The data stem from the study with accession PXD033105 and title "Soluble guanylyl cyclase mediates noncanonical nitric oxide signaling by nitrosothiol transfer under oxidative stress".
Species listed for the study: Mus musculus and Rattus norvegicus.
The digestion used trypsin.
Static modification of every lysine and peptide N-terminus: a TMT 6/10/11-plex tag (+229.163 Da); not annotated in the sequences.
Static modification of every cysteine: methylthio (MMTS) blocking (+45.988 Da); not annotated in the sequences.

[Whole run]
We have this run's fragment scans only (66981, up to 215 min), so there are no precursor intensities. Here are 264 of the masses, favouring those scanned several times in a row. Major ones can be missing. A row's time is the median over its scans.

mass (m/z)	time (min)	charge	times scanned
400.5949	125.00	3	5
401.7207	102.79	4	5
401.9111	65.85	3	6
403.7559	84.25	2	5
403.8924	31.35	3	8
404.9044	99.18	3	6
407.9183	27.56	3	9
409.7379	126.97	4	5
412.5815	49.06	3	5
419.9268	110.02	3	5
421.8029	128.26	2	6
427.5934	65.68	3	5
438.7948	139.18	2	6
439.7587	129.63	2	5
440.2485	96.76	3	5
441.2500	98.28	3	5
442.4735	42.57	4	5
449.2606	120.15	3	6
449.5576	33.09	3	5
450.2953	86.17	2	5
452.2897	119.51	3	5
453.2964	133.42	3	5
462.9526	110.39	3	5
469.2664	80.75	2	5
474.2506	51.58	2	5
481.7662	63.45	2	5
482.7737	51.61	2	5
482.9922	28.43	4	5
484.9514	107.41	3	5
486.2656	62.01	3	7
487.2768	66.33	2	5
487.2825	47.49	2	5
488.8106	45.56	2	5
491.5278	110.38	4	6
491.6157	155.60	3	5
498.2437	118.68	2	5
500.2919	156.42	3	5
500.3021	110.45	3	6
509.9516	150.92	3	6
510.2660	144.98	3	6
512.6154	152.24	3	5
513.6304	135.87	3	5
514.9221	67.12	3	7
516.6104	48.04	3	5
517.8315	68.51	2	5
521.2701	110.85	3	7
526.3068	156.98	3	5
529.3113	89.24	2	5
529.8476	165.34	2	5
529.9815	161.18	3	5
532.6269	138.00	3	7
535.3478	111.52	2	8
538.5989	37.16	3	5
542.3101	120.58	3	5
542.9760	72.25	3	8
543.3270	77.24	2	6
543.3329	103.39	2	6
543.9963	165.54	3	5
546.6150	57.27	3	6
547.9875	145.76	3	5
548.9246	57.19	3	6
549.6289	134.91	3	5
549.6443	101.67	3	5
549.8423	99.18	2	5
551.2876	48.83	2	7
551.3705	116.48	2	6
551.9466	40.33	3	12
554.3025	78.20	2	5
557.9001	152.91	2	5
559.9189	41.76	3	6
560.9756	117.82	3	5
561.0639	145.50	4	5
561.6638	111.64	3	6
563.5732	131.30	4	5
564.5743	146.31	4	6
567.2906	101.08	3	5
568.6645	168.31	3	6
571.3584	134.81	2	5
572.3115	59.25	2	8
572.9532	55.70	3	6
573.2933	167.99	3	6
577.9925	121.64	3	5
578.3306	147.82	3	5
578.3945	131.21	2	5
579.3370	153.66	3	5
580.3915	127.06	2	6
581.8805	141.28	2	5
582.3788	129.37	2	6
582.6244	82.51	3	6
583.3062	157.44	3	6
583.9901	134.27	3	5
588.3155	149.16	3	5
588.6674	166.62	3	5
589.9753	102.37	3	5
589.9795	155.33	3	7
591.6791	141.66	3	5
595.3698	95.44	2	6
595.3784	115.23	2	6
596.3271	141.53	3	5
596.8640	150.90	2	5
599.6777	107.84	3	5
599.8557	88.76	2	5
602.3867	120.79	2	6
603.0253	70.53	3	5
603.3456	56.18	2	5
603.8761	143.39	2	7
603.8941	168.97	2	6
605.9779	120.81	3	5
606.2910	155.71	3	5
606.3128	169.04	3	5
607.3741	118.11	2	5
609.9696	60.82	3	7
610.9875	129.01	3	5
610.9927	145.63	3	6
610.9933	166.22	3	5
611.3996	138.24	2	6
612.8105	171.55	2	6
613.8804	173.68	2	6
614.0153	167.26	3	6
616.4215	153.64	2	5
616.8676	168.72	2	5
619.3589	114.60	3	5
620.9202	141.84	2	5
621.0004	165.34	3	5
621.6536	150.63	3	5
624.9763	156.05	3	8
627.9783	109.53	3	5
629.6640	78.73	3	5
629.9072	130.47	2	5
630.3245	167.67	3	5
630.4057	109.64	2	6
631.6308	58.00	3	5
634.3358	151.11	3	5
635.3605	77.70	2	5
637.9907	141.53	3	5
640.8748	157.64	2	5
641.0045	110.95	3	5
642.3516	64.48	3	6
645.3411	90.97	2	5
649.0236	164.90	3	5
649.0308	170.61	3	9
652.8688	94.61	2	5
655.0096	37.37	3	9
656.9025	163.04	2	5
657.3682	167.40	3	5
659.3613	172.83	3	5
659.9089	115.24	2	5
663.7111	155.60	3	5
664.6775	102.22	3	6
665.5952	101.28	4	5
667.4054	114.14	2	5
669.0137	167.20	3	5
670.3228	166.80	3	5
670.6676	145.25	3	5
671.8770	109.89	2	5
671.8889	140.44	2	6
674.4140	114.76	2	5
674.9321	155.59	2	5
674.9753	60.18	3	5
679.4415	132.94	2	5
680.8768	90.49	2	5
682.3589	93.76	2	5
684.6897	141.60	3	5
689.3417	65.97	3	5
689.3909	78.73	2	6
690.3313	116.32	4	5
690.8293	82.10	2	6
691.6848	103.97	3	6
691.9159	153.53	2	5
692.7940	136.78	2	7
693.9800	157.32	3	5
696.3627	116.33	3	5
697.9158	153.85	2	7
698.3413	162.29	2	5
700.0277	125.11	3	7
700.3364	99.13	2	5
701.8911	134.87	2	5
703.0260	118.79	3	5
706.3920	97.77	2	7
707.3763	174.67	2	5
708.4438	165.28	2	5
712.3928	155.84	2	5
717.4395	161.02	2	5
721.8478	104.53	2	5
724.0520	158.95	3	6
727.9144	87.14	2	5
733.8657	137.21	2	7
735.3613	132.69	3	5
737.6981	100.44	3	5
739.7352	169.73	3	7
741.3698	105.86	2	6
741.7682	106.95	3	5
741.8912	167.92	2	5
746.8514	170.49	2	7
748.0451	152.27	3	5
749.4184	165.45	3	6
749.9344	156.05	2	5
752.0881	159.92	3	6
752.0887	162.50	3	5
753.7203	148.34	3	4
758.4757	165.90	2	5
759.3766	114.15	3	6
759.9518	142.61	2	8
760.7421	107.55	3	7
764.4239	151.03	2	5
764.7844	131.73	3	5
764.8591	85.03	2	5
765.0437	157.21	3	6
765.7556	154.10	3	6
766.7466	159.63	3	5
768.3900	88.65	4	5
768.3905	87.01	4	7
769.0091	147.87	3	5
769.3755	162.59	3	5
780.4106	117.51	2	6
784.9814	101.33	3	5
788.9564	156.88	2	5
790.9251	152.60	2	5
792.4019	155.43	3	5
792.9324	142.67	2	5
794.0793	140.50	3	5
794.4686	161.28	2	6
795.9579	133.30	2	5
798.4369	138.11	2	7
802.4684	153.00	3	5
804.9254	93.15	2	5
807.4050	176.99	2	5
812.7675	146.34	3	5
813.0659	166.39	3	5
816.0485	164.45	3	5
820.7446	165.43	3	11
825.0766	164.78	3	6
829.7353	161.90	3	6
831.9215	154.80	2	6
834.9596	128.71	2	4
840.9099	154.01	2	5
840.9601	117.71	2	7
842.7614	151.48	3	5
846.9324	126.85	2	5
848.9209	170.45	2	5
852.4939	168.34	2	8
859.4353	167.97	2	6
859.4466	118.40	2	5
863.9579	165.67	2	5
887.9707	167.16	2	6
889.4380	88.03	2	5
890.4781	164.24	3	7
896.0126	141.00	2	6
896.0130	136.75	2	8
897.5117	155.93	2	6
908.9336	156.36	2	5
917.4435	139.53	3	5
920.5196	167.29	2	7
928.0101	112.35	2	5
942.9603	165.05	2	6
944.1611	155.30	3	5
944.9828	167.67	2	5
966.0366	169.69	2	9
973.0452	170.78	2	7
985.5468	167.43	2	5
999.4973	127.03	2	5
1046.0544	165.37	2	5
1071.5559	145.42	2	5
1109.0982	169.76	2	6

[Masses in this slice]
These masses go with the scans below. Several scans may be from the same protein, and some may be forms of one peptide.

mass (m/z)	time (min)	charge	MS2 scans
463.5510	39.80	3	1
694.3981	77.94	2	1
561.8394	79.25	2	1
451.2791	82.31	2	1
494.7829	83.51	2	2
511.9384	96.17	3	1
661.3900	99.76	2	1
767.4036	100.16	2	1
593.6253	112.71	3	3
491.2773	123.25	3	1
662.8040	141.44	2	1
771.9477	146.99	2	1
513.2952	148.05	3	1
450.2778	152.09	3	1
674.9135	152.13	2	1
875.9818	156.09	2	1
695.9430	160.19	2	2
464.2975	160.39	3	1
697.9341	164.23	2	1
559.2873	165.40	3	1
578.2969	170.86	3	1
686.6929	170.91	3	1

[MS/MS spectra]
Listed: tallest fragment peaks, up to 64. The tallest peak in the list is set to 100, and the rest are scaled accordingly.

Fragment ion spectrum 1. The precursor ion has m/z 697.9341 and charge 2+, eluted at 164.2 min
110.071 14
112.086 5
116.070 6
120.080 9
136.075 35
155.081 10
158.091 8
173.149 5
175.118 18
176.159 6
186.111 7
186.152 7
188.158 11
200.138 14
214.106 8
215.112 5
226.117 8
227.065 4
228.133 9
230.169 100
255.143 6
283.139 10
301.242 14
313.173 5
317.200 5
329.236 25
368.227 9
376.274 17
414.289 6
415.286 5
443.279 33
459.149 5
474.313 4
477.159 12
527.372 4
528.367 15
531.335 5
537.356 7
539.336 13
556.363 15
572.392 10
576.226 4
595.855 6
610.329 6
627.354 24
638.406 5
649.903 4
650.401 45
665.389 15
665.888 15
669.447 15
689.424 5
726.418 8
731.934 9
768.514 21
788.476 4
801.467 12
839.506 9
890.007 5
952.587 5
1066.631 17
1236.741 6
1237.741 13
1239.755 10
Match: VNILVPGAGLGR, probability 0.99
From: Carnosine N-methyltransferase (Carnmt1, Q5BJZ6, Rattus norvegicus)
Fragment ions: 175.118 (y1 +R) | 627.354 (y7) | 726.418 (y8 +V) | 839.506 (y9 +L) | 952.587 (y10 +I) | 1066.631 (y11 +N) | 329.236 (b1 +V) | 443.279 (b2 +N) | 556.363 (b3 +I) | 669.447 (b4 +L) | 768.514 (b5 +V) | 158.091 (y1-NH3) | 215.112 (y2-NH3) | 610.329 (y7-NH3) | 539.336 (b3-NH3) | 301.242 (a1) | 415.286 (a2) | 528.367 (a3) | 689.424 (p-NH3 2+) | 226.117 (PGA internal) | 228.133 (GLG internal) | 283.139 (PGAG internal) | 112.086 (R-NH3 immonium) | 230.169 (intact tag)

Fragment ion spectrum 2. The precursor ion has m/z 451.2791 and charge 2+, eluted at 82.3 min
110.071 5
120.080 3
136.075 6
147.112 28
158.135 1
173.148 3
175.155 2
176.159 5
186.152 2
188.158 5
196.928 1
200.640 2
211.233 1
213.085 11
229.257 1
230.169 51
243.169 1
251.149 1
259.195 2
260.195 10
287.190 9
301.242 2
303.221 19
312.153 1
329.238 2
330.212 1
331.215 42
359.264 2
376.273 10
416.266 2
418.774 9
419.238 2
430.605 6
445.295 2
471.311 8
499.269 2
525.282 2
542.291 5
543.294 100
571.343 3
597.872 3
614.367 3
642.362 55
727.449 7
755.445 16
Match: none found

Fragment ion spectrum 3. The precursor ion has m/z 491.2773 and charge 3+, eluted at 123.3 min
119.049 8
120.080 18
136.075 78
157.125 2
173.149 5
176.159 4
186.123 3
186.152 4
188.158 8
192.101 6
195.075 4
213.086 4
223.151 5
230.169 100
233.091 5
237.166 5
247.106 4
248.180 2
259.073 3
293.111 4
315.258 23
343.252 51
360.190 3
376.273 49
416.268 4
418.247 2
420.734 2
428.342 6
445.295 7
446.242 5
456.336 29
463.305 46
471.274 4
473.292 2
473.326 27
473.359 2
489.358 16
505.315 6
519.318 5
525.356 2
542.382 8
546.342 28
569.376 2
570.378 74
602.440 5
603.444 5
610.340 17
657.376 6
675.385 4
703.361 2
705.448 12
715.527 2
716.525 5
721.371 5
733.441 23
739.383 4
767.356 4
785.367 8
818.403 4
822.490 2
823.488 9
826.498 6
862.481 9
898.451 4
Match: LINYEM[Oxidation]SK, probability 0.99
From: Mitochondrial pyruvate carrier 1 (Mpc1, P63031, Rattus norvegicus)
Fragment ions: 376.273 (y1 +K) | 463.305 (y2 +S) | 610.340 (y3 +M[Oxidation]) | 739.383 (y4 +E) | 343.252 (b1 +L) | 456.336 (b2 +I) | 570.378 (b3 +N) | 733.441 (b4 +Y) | 862.481 (b5 +E) | 445.295 (y2-H2O) | 223.151 (y2-H2O 2+) | 546.342 (y3-CH4SO) | 675.385 (y4-CH4SO) | 721.371 (y4-H2O) | 315.258 (a1) | 428.342 (a2) | 542.382 (a3) | 705.448 (a4) | 293.111 (YE internal) | 136.075 (Y immonium) | 230.169 (intact tag)

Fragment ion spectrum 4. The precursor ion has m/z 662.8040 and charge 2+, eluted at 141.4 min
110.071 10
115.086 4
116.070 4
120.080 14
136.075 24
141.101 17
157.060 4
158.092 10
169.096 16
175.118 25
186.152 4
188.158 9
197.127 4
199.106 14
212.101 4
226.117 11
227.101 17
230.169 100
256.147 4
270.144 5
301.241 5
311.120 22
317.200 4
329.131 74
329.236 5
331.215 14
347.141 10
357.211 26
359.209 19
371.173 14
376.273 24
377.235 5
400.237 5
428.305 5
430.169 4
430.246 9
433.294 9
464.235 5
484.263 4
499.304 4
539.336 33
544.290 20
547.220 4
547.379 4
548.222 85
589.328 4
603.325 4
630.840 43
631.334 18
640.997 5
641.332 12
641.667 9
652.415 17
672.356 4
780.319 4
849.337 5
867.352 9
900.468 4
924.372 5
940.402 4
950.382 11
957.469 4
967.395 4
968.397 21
Match: EANSCSTPAGL, probability 0.99
From: MAP kinase-interacting serine/threonine-protein kinase 1 (Mknk1, Q4G050, Rattus norvegicus)
Fragment ions: 357.211 (y4) | 359.209 (b1 +E) | 430.246 (b2 +A) | 544.290 (b3 +N) | 780.319 (b5 +SC) | 867.352 (b6 +S) | 968.397 (b7 +T) | 849.337 (b6-H2O) | 950.382 (b7-H2O) | 331.215 (a1) | 940.402 (a7) | 230.169 (intact tag)

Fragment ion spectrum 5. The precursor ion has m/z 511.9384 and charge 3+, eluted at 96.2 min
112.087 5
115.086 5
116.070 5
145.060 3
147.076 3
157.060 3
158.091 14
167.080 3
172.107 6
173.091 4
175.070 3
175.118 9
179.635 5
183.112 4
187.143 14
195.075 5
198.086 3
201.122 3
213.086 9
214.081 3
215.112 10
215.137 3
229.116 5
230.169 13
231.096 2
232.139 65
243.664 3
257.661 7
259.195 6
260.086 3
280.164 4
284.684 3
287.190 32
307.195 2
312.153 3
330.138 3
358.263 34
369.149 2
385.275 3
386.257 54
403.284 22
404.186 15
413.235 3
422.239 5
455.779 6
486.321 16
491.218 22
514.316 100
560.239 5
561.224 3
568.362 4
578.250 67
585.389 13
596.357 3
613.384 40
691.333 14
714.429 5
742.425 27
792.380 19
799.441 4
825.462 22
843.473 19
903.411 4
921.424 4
Match: GVQVETISSGDGR, probability 0.99
From: Peptidyl-prolyl cis-trans isomerase FKBP1A (Fkbp1a, Q62658, Rattus norvegicus)
Fragment ions: 175.118 (y1 +R) | 232.139 (y2 +G) | 404.186 (y4 +GD) | 491.218 (y5 +S) | 578.250 (y6 +S) | 691.333 (y7 +I) | 792.380 (y8 +T) | 921.424 (y9 +E) | 287.190 (b1 +G) | 386.257 (b2 +V) | 514.316 (b3 +Q) | 613.384 (b4 +V) | 742.425 (b5 +E) | 843.473 (b6 +T) | 158.091 (y1-NH3) | 215.112 (y2-NH3) | 330.138 (y3-NH3) | 560.239 (y6-H2O) | 561.224 (y6-NH3) | 903.411 (y9-H2O) | 596.357 (b4-NH3) | 825.462 (b6-H2O) | 259.195 (a1) | 358.263 (a2) | 486.321 (a3) | 585.389 (a4) | 714.429 (a5) | 145.060 (SG internal) | 147.076 (SS-CO internal) | 157.060 (SS-H2O internal) | 175.070 (SS internal) | 183.112 (IS-H2O internal) | 187.143 (TI-CO internal) | 201.122 (IS internal) | 213.086 (ET-H2O internal) | 215.137 (TI internal) | 229.116 (VE internal) | 231.096 (ET internal) | 260.086 (SGD internal) | 112.087 (R-NH3 immonium) | 230.169 (intact tag)

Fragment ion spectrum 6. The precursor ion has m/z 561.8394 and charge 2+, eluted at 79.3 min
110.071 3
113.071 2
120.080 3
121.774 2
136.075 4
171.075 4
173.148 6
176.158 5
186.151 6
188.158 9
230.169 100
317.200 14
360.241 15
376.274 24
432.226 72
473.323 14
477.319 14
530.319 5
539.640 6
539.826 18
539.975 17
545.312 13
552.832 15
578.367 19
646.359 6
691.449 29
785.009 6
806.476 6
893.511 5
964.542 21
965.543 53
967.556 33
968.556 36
Match: not identified

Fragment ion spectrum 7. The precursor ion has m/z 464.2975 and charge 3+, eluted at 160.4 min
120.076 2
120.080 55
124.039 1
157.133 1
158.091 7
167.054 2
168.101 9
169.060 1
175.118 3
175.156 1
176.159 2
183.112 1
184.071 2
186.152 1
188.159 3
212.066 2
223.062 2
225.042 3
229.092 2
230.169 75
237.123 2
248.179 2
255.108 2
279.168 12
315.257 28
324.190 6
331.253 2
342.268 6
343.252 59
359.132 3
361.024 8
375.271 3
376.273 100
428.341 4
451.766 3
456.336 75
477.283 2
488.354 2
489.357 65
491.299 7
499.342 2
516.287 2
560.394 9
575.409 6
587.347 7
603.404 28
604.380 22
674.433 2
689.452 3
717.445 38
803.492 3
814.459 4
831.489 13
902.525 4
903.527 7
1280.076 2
Match: ILFNNAIK, probability 0.99
From: Asparagine synthetase [glutamine-hydrolyzing] (Asns, P49088, Rattus norvegicus)
Fragment ions: 376.273 (y1 +K) | 489.357 (y2 +I) | 560.394 (y3 +A) | 674.433 (y4 +N) | 343.252 (b1 +I) | 456.336 (b2 +L) | 603.404 (b3 +F) | 717.445 (b4 +N) | 831.489 (b5 +N) | 902.525 (b6 +A) | 814.459 (b5-NH3) | 315.257 (a1) | 428.341 (a2) | 575.409 (a3) | 689.452 (a4) | 803.492 (a5) | 229.092 (NN internal) | 120.080 (F immonium) | 230.169 (intact tag)

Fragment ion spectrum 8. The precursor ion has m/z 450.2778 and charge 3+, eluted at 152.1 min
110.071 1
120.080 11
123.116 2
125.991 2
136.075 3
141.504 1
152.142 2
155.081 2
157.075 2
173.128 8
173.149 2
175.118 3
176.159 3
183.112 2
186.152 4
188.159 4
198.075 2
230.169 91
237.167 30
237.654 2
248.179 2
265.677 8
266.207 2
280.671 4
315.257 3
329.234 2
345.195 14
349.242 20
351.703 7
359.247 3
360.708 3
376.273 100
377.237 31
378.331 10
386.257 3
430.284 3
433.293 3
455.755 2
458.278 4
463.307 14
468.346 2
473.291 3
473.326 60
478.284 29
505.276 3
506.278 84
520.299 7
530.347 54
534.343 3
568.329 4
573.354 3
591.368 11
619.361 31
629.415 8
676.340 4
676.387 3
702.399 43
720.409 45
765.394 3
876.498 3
Match: FEITVGPK, probability 0.99
From: AP-3 complex subunit mu-2 (Ap3m2, P53678, Rattus norvegicus)
Fragment ions: 376.273 (y1 +K) | 473.326 (y2 +P) | 237.167 (y2 2+) | 530.347 (y3 +G) | 265.677 (y3 2+) | 629.415 (y4 +V) | 377.237 (b1 +F) | 506.278 (b2 +E) | 619.361 (b3 +I) | 720.409 (b4 +T) | 876.498 (b6 +VG) | 359.247 (y1-NH3) | 702.399 (b4-H2O) | 349.242 (a1) | 478.284 (a2) | 591.368 (a3) | 155.081 (GP internal) | 120.080 (F immonium) | 230.169 (intact tag)

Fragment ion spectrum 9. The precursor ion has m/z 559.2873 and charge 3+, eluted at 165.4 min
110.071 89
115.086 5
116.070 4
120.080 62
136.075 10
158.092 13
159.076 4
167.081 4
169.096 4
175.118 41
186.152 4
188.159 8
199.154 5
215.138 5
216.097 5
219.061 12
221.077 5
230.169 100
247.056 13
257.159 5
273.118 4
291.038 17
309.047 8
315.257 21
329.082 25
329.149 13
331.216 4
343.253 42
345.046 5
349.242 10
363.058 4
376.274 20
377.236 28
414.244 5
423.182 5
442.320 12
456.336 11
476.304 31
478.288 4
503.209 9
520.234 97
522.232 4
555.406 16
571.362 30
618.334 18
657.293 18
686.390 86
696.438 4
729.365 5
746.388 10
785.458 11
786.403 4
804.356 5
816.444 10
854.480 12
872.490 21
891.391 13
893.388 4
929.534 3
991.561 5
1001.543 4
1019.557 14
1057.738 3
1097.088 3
Match: LLDDVSFHPCVR, probability 0.99
From: AP-3 complex subunit mu-2 (Ap3m2, P53678, Rattus norvegicus)
Fragment ions: 175.118 (y1 +R) | 423.182 (y3 +CV) | 520.234 (y4 +P) | 657.293 (y5 +H) | 329.149 (y5 2+) | 804.356 (y6 +F) | 891.391 (y7 +S) | 343.253 (b1 +L) | 456.336 (b2 +L) | 571.362 (b3 +D) | 686.390 (b4 +D) | 785.458 (b5 +V) | 872.490 (b6 +S) | 1019.557 (b7 +F) | 158.092 (y1-NH3) | 257.159 (y2-NH3) | 503.209 (y4-NH3) | 854.480 (b6-H2O) | 1001.543 (b7-H2O) | 618.334 (b9-H2O 2+) | 315.257 (a1) | 991.561 (a7) | 219.061 (PC-CO internal) | 247.056 (PC internal) | 110.071 (H immonium) | 120.080 (F immonium) | 230.169 (intact tag)

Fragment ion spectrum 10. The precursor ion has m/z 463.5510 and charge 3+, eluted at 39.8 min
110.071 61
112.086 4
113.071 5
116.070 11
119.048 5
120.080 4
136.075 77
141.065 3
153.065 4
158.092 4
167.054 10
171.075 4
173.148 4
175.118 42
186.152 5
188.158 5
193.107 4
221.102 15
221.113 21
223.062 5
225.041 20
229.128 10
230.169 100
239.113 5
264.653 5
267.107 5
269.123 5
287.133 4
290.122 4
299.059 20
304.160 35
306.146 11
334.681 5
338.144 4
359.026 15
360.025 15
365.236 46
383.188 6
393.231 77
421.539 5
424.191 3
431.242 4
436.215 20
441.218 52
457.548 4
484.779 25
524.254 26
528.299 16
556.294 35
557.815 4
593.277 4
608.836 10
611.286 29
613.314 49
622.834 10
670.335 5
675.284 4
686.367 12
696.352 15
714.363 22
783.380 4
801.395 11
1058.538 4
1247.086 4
Match: YYGTSM[Oxidation]HER, probability 0.99
From: Carnosine N-methyltransferase (Carnmt1, Q5BJZ6, Rattus norvegicus)
Fragment ions: 175.118 (y1 +R) | 304.160 (y2 +E) | 441.218 (y3 +H) | 221.113 (y3 2+) | 675.284 (y5 +SM[Oxidation]) | 338.144 (y5 2+) | 393.231 (b1 +Y) | 556.294 (b2 +Y) | 613.314 (b3 +G) | 714.363 (b4 +T) | 801.395 (b5 +S) | 158.092 (y1-NH3) | 287.133 (y2-NH3) | 424.191 (y3-NH3) | 524.254 (y4-CH4SO) | 611.286 (y5-CH4SO) | 306.146 (y5-CH4SO 2+) | 696.352 (b4-H2O) | 783.380 (b5-H2O) | 365.236 (a1) | 528.299 (a2) | 686.367 (a4) | 457.548 (p-H2O 3+) | 239.113 (HE-CO internal) | 267.107 (HE internal) | 110.071 (H immonium) | 112.086 (R-NH3 immonium) | 136.075 (Y immonium) | 230.169 (intact tag)

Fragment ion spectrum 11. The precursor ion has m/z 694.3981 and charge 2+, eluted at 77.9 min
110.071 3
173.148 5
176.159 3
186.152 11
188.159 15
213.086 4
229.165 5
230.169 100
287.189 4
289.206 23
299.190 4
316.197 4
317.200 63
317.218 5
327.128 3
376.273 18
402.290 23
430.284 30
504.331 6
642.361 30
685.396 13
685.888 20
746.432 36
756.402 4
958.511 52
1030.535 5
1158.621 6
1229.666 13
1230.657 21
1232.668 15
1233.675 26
Match: SLPDNQQK, probability 0.99
From: Carnosine N-methyltransferase (Carnmt1, Q5BJZ6, Rattus norvegicus)
Fragment ions: 376.273 (y1 +K) | 504.331 (y2 +Q) | 746.432 (y4 +NQ) | 958.511 (y6 +PD) | 317.200 (b1 +S) | 430.284 (b2 +L) | 642.361 (b4 +PD) | 756.402 (b5 +N) | 289.206 (a1) | 402.290 (a2) | 685.396 (p-H2O 2+) | 685.888 (p-NH3 2+) | 213.086 (PD internal) | 327.128 (PDN internal) | 230.169 (intact tag)

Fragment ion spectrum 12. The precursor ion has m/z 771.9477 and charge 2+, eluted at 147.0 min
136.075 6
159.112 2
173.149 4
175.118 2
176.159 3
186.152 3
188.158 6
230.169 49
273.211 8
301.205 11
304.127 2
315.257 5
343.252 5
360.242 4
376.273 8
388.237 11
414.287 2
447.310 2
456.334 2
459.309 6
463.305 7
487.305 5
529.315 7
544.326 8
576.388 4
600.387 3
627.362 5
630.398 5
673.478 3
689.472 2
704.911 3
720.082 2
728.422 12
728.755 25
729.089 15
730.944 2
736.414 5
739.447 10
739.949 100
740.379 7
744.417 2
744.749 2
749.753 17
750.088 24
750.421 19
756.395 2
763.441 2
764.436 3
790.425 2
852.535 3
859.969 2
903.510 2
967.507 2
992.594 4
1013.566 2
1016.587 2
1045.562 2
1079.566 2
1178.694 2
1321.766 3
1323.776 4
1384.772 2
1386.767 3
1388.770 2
Match: ASVGM[Oxidation]YLISK, probability 0.99
From: Asparagine synthetase [glutamine-hydrolyzing] (Asns, P49088, Rattus norvegicus)
Fragment ions: 376.273 (y1 +K) | 463.305 (y2 +S) | 576.388 (y3 +I) | 689.472 (y4 +L) | 852.535 (y5 +Y) | 301.205 (b1 +A) | 388.237 (b2 +S) | 487.305 (b3 +V) | 544.326 (b4 +G) | 967.507 (b7 +M[Oxidation]YL) | 992.594 (y7-CH4SO) | 1178.694 (y9-CH4SO) | 627.362 (b5-CH4SO) | 790.425 (b6-CH4SO) | 903.510 (b7-CH4SO) | 1016.587 (b8-CH4SO) | 273.211 (a1) | 360.242 (a2) | 459.309 (a3) | 739.949 (p-CH4SO 2+) | 763.441 (p-NH3 2+) | 136.075 (Y immonium) | 230.169 (intact tag)

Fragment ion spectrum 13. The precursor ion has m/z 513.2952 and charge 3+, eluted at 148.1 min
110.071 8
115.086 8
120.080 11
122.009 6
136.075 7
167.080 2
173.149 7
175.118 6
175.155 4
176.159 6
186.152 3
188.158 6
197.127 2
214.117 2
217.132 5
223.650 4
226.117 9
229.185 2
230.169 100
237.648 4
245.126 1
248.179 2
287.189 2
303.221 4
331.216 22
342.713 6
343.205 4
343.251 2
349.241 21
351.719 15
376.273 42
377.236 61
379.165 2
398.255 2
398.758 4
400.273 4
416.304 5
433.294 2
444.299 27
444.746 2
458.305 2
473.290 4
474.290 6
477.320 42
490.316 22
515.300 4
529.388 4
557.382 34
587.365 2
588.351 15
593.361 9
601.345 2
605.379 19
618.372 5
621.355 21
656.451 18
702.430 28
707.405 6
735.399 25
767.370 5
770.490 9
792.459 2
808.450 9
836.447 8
Match: FPFNTPQTK, probability 0.99
From: Asparagine synthetase [glutamine-hydrolyzing] (Asns, P49088, Rattus norvegicus)
Fragment ions: 376.273 (y1 +K) | 477.320 (y2 +T) | 605.379 (y3 +Q) | 702.430 (y4 +P) | 351.719 (y4 2+) | 377.236 (b1 +F) | 474.290 (b2 +P) | 621.355 (b3 +F) | 735.399 (b4 +N) | 836.447 (b5 +T) | 587.365 (y3-H2O) | 588.351 (y3-NH3) | 342.713 (y4-H2O 2+) | 343.205 (y4-NH3 2+) | 349.241 (a1) | 593.361 (a3) | 707.405 (a4) | 808.450 (a5) | 217.132 (PF-CO internal) | 226.117 (PQ internal) | 245.126 (PF internal) | 120.080 (F immonium) | 230.169 (intact tag)

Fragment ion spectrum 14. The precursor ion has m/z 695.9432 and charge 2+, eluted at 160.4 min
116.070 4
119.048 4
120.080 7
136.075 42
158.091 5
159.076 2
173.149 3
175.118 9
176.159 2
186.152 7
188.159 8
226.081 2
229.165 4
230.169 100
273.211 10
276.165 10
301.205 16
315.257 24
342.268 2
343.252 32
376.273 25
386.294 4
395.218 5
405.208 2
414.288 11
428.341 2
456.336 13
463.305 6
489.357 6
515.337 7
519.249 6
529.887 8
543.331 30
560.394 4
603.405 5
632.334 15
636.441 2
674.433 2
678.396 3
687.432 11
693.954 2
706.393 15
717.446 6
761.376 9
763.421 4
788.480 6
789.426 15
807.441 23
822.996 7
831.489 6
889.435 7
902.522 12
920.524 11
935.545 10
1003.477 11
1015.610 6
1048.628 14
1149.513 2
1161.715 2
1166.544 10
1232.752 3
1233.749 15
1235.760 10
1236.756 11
Same neutral mass as scan 7, at another charge and at about the same time. The peaks in common include that scan's b3, b4, b5, b6, y1, y2, y3 and y4.
Match: ILFNNAIK, probability 0.99
From: Asparagine synthetase [glutamine-hydrolyzing] (Asns, P49088, Rattus norvegicus)
Fragment ions: 376.273 (y1 +K) | 489.357 (y2 +I) | 560.394 (y3 +A) | 674.433 (y4 +N) | 788.480 (y5 +N) | 935.545 (y6 +F) | 1048.628 (y7 +L) | 343.252 (b1 +I) | 456.336 (b2 +L) | 603.405 (b3 +F) | 717.446 (b4 +N) | 831.489 (b5 +N) | 902.522 (b6 +A) | 1015.610 (b7 +I) | 315.257 (a1) | 428.341 (a2) | 687.432 (p-NH3 2+) | 120.080 (F immonium) | 230.169 (intact tag)
Further peaks fit a co-eluting peptide: ALEYTIYNQELNETR, 3+, precursor 696.02. Ions: 175.118 (y1) | 276.165 (y2) | 405.208 (y3) | 414.288 (b2) | 519.249 (y4) | 543.331 (b3) | 632.334 (y5) | 706.393 (b4) | 761.376 (y6) | 807.441 (b5) | 889.435 (y7) | 920.524 (b6) | 1003.477 (y8) | 1166.544 (y9)

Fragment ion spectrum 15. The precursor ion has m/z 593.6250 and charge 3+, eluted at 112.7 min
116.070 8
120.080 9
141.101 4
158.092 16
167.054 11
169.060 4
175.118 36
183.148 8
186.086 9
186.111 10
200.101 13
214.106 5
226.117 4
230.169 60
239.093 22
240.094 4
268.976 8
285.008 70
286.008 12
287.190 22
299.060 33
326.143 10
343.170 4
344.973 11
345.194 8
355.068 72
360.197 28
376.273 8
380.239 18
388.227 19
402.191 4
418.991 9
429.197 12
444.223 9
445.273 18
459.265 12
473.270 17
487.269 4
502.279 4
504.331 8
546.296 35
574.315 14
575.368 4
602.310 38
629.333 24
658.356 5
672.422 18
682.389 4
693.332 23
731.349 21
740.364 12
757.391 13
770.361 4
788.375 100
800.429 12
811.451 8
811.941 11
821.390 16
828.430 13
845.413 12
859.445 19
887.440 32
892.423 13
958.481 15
Match: GWEEGVAQM[Oxidation]SVGQR, probability 0.99
From: Peptidyl-prolyl cis-trans isomerase FKBP1A (Fkbp1a, Q62658, Rattus norvegicus)
Fragment ions: 175.118 (y1 +R) | 360.197 (y3 +GQ) | 459.265 (y4 +V) | 546.296 (y5 +S) | 693.332 (y6 +M[Oxidation]) | 821.390 (y7 +Q) | 892.423 (y8 +A) | 287.190 (b1 +G) | 473.270 (b2 +W) | 602.310 (b3 +E) | 731.349 (b4 +E) | 788.375 (b5 +G) | 887.440 (b6 +V) | 958.481 (b7 +A) | 158.092 (y1-NH3) | 343.170 (y3-NH3) | 629.333 (y6-CH4SO) | 757.391 (y7-CH4SO) | 402.191 (y7-H2O 2+) | 828.430 (y8-CH4SO) | 770.361 (b5-H2O) | 445.273 (a2) | 574.315 (a3) | 859.445 (a6) | 186.086 (GQ internal) | 200.101 (AQ internal) | 230.169 (intact tag)

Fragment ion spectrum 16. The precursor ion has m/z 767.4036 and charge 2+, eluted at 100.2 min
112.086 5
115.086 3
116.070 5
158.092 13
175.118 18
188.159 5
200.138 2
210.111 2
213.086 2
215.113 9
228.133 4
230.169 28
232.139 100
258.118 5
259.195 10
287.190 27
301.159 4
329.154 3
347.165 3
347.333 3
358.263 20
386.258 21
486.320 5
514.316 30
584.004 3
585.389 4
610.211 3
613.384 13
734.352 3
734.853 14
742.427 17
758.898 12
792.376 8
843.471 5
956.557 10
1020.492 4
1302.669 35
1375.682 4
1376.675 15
The same neutral mass as scan 5, in a different charge state, but 4 min later. The peaks in common include scan 5's b2, b3, b4, b5, b6, y1, y2 and y8.
Match: GVQVETISSGDGR, probability 0.99
From: Peptidyl-prolyl cis-trans isomerase FKBP1A (Fkbp1a, Q62658, Rattus norvegicus)
Fragment ions: 175.118 (y1 +R) | 232.139 (y2 +G) | 347.165 (y3 +D) | 792.376 (y8) | 1020.492 (y10 +VE) | 287.190 (b1 +G) | 386.258 (b2 +V) | 514.316 (b3 +Q) | 613.384 (b4 +V) | 742.427 (b5 +E) | 843.471 (b6 +T) | 956.557 (b7 +I) | 1302.669 (b11) | 158.092 (y1-NH3) | 215.113 (y2-NH3) | 329.154 (y3-H2O) | 259.195 (a1) | 358.263 (a2) | 486.320 (a3) | 585.389 (a4) | 200.138 (VQ-CO internal) | 228.133 (VQ internal) | 112.086 (R-NH3 immonium) | 230.169 (intact tag)

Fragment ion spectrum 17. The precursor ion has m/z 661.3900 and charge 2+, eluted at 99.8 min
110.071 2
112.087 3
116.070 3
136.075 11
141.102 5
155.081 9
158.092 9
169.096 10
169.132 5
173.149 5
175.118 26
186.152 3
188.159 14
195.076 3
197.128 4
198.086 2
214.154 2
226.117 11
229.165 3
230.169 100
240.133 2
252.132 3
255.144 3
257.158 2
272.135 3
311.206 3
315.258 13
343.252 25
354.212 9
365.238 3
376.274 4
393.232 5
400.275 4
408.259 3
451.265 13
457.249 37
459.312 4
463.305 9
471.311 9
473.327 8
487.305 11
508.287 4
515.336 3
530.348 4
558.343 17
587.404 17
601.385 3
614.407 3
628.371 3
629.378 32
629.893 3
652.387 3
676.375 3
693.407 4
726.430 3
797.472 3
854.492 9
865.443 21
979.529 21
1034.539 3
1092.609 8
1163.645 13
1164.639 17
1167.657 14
Match: LGSAAPAGPPVR, probability 0.99
From: Carnosine N-methyltransferase (Carnmt1, Q5BJZ6, Rattus norvegicus)
Fragment ions: 175.118 (y1 +R) | 693.407 (y7) | 979.529 (y11) | 343.252 (b1 +L) | 400.275 (b2 +G) | 487.305 (b3 +S) | 558.343 (b4 +A) | 629.378 (b5 +A) | 726.430 (b6 +P) | 797.472 (b7 +A) | 854.492 (b8 +G) | 158.092 (y1-NH3) | 257.158 (y2-NH3) | 354.212 (y3-NH3) | 451.265 (y4-NH3) | 508.287 (y5-NH3) | 676.375 (y7-NH3) | 315.258 (a1) | 459.312 (a3) | 530.348 (a4) | 601.385 (a5) | 652.387 (p-H2O 2+) | 226.117 (PAG internal) | 240.133 (AAP internal) | 252.132 (GPP internal) | 112.087 (R-NH3 immonium) | 230.169 (intact tag)

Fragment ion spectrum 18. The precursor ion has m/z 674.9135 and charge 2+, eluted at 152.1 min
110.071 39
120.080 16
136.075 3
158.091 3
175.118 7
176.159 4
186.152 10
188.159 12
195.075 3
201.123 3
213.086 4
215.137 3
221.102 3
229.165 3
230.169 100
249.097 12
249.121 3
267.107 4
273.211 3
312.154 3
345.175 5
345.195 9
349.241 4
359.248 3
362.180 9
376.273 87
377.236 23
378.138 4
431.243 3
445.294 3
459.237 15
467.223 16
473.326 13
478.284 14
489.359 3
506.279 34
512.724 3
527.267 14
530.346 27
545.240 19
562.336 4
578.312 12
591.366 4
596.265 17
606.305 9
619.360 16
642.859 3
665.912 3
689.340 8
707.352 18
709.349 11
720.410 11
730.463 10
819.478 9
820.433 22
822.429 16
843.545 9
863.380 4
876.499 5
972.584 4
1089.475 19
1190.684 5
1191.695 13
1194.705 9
The same neutral mass as scan 8, at another charge and at about the same time. Shared peaks include scan 8's b1, b2, b3, b4, b6, y1, y2 and y3.
Match: FEITVGPK, probability 0.99
From: AP-3 complex subunit mu-2 (Ap3m2, P53678, Rattus norvegicus)
Fragment ions: 376.273 (y1 +K) | 473.326 (y2 +P) | 530.346 (y3 +G) | 730.463 (y5 +TV) | 843.545 (y6 +I) | 972.584 (y7 +E) | 377.236 (b1 +F) | 506.279 (b2 +E) | 619.360 (b3 +I) | 720.410 (b4 +T) | 819.478 (b5 +V) | 876.499 (b6 +G) | 359.248 (y1-NH3) | 349.241 (a1) | 478.284 (a2) | 591.366 (a3) | 665.912 (p-H2O 2+) | 120.080 (F immonium) | 230.169 (intact tag)

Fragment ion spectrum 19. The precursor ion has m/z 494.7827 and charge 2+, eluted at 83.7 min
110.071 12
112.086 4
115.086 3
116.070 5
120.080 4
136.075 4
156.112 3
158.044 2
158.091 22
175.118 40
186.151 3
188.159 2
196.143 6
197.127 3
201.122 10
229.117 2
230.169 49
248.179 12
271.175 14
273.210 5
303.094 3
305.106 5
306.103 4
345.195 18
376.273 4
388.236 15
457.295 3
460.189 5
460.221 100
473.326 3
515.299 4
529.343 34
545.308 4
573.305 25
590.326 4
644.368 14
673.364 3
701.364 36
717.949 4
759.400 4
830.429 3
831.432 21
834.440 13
Match: DDAAVLR, probability 0.30
From: Testis-specific serine/threonine-protein kinase 2 (Tssk2, O54863, Mus musculus), if the peptide is right
Fragment ions: 175.118 (y1 +R) | 529.343 (y5) | 644.368 (y6 +D) | 345.195 (b1 +D) | 460.221 (b2 +D) | 701.364 (b5 +AAV) | 158.091 (y1-NH3) | 271.175 (y2-NH3) | 673.364 (a5) | 112.086 (R-NH3 immonium) | 230.169 (intact tag)

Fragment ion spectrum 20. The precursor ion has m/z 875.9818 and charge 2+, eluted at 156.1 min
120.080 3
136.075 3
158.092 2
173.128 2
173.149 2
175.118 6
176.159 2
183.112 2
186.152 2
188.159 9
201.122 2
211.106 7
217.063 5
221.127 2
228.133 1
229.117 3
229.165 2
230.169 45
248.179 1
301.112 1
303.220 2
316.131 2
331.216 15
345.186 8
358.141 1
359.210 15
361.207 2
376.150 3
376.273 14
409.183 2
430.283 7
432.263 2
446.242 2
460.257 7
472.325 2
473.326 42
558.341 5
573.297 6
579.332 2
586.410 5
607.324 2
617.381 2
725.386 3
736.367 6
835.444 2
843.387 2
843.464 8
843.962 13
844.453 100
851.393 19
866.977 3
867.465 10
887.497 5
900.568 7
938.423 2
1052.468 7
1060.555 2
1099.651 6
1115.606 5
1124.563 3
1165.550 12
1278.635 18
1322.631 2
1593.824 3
Match: ETFEDSNLLPK, probability 0.99
From: Asparagine synthetase [glutamine-hydrolyzing] (Asns, P49088, Rattus norvegicus)
Fragment ions: 376.273 (y1 +K) | 473.326 (y2 +P) | 586.410 (y3 +L) | 900.568 (y6 +SNL) | 359.210 (b1 +E) | 460.257 (b2 +T) | 607.324 (b3 +F) | 736.367 (b4 +E) | 851.393 (b5 +D) | 938.423 (b6 +S) | 1052.468 (b7 +N) | 1165.550 (b8 +L) | 1278.635 (b9 +L) | 331.216 (a1) | 432.263 (a2) | 579.332 (a3) | 866.977 (p-H2O 2+) | 867.465 (p-NH3 2+) | 120.080 (F immonium) | 230.169 (intact tag)

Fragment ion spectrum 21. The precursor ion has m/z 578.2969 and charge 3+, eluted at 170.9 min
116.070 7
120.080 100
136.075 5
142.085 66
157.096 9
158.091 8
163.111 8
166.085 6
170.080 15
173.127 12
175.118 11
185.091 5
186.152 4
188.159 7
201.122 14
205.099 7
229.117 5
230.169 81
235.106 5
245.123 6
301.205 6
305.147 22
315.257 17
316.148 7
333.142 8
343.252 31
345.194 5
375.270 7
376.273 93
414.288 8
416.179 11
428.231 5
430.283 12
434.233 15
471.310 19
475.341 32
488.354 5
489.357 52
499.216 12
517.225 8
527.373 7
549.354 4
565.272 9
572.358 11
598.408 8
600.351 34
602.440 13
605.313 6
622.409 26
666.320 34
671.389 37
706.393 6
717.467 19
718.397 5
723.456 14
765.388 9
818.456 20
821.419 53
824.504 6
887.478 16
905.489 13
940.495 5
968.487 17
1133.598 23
Match: LSFEDFVTMTASR, probability 0.99
From: Peflin (Pef1, Q641Z8, Rattus norvegicus)
Fragment ions: 175.118 (y1 +R) | 434.233 (y4 +TAS) | 565.272 (y5 +M) | 666.320 (y6 +T) | 765.388 (y7 +V) | 343.252 (b1 +L) | 430.283 (b2 +S) | 706.393 (b4 +FE) | 821.419 (b5 +D) | 968.487 (b6 +F) | 158.091 (y1-NH3) | 245.123 (y2-NH3) | 315.257 (a1) | 549.354 (a3) | 940.495 (a6) | 120.080 (F immonium) | 230.169 (intact tag)

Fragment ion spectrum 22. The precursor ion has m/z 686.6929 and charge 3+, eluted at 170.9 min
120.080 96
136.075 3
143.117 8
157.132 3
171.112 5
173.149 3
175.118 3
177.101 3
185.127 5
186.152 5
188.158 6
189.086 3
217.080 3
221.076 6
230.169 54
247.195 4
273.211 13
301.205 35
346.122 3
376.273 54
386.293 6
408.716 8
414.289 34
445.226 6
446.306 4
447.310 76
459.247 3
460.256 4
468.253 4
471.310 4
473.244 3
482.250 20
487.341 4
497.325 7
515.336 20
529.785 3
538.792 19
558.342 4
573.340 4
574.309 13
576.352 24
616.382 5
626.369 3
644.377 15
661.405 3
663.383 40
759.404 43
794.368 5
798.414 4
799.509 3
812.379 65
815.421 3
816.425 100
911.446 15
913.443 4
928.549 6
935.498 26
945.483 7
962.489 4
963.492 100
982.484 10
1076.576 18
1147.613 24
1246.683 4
Match: ALTEDGFLAVCSEAK, probability 0.99
From: Asparagine synthetase [glutamine-hydrolyzing] (Asns, P49088, Rattus norvegicus)
Fragment ions: 376.273 (y1 +K) | 447.310 (y2 +A) | 576.352 (y3 +E) | 663.383 (y4 +S) | 812.379 (y5 +C) | 911.446 (y6 +V) | 982.484 (y7 +A) | 301.205 (b1 +A) | 414.289 (b2 +L) | 515.336 (b3 +T) | 644.377 (b4 +E) | 759.404 (b5 +D) | 816.425 (b6 +G) | 963.492 (b7 +F) | 1076.576 (b8 +L) | 1147.613 (b9 +A) | 1246.683 (b10 +V) | 558.342 (y3-H2O) | 794.368 (y5-H2O) | 497.325 (b3-H2O) | 626.369 (b4-H2O) | 798.414 (b6-H2O) | 945.483 (b7-H2O) | 273.211 (a1) | 386.293 (a2) | 487.341 (a3) | 616.382 (a4) | 935.498 (a7) | 143.117 (AV-CO internal) | 157.132 (LA-CO internal) | 171.112 (AV internal) | 185.127 (LA internal) | 189.086 (SE-CO internal) | 217.080 (SE internal) | 346.122 (TED internal) | 120.080 (F immonium) | 230.169 (intact tag)

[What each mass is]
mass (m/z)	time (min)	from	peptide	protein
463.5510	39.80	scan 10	YYGTSM[Oxidation]HER	Carnmt1
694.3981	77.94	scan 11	SLPDNQQK	Carnmt1
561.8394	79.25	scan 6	unknown	-
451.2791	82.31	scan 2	unknown	-
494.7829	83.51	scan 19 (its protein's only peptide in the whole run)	DDAAVLR (only a guess)	Tssk2, if the peptide is right (rests on one peptide)
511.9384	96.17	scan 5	GVQVETISSGDGR	Fkbp1a
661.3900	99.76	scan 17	LGSAAPAGPPVR	Carnmt1
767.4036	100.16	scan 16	GVQVETISSGDGR	Fkbp1a
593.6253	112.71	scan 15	GWEEGVAQM[Oxidation]SVGQR	Fkbp1a
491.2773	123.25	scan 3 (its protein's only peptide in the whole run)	LINYEM[Oxidation]SK	Mpc1 (rests on one peptide)
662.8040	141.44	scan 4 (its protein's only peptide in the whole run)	EANSCSTPAGL	Mknk1 (rests on one peptide)
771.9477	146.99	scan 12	ASVGM[Oxidation]YLISK	Asns
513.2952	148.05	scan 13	FPFNTPQTK	Asns
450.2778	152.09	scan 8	FEITVGPK	Ap3m2
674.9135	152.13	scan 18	FEITVGPK	Ap3m2
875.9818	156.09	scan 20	ETFEDSNLLPK	Asns
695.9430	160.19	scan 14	ILFNNAIK	Asns
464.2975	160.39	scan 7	ILFNNAIK	Asns
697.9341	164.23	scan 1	VNILVPGAGLGR	Carnmt1
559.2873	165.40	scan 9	LLDDVSFHPCVR	Ap3m2
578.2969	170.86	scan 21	LSFEDFVTMTASR	Pef1
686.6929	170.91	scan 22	ALTEDGFLAVCSEAK	Asns

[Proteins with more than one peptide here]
- Scans 1, 10, 11 and 17: 4 peptides of Carnosine N-methyltransferase (Carnmt1, Q5BJZ6, Rattus norvegicus). These scans cover residues 32-43, 66-74, 84-91 and 193-204 of its 400 residues.
- Scans 5, 15 and 16: 2 peptides of Peptidyl-prolyl cis-trans isomerase FKBP1A (Fkbp1a, Q62658, Rattus norvegicus). These scans cover residues 2-14 and 59-72 of its 108 residues.
- Scans 7, 12, 13, 14, 20 and 22: 5 peptides of Asparagine synthetase [glutamine-hydrolyzing] (Asns, P49088, Rattus norvegicus). These scans cover residues 148-162, 237-244, 341-350, 450-460 and 505-513 of its 561 residues.
- Scans 8, 9 and 18: 2 peptides of AP-3 complex subunit mu-2 (Ap3m2, P53678, Rattus norvegicus). These scans cover residues 227-238 and 291-298 of its 418 residues.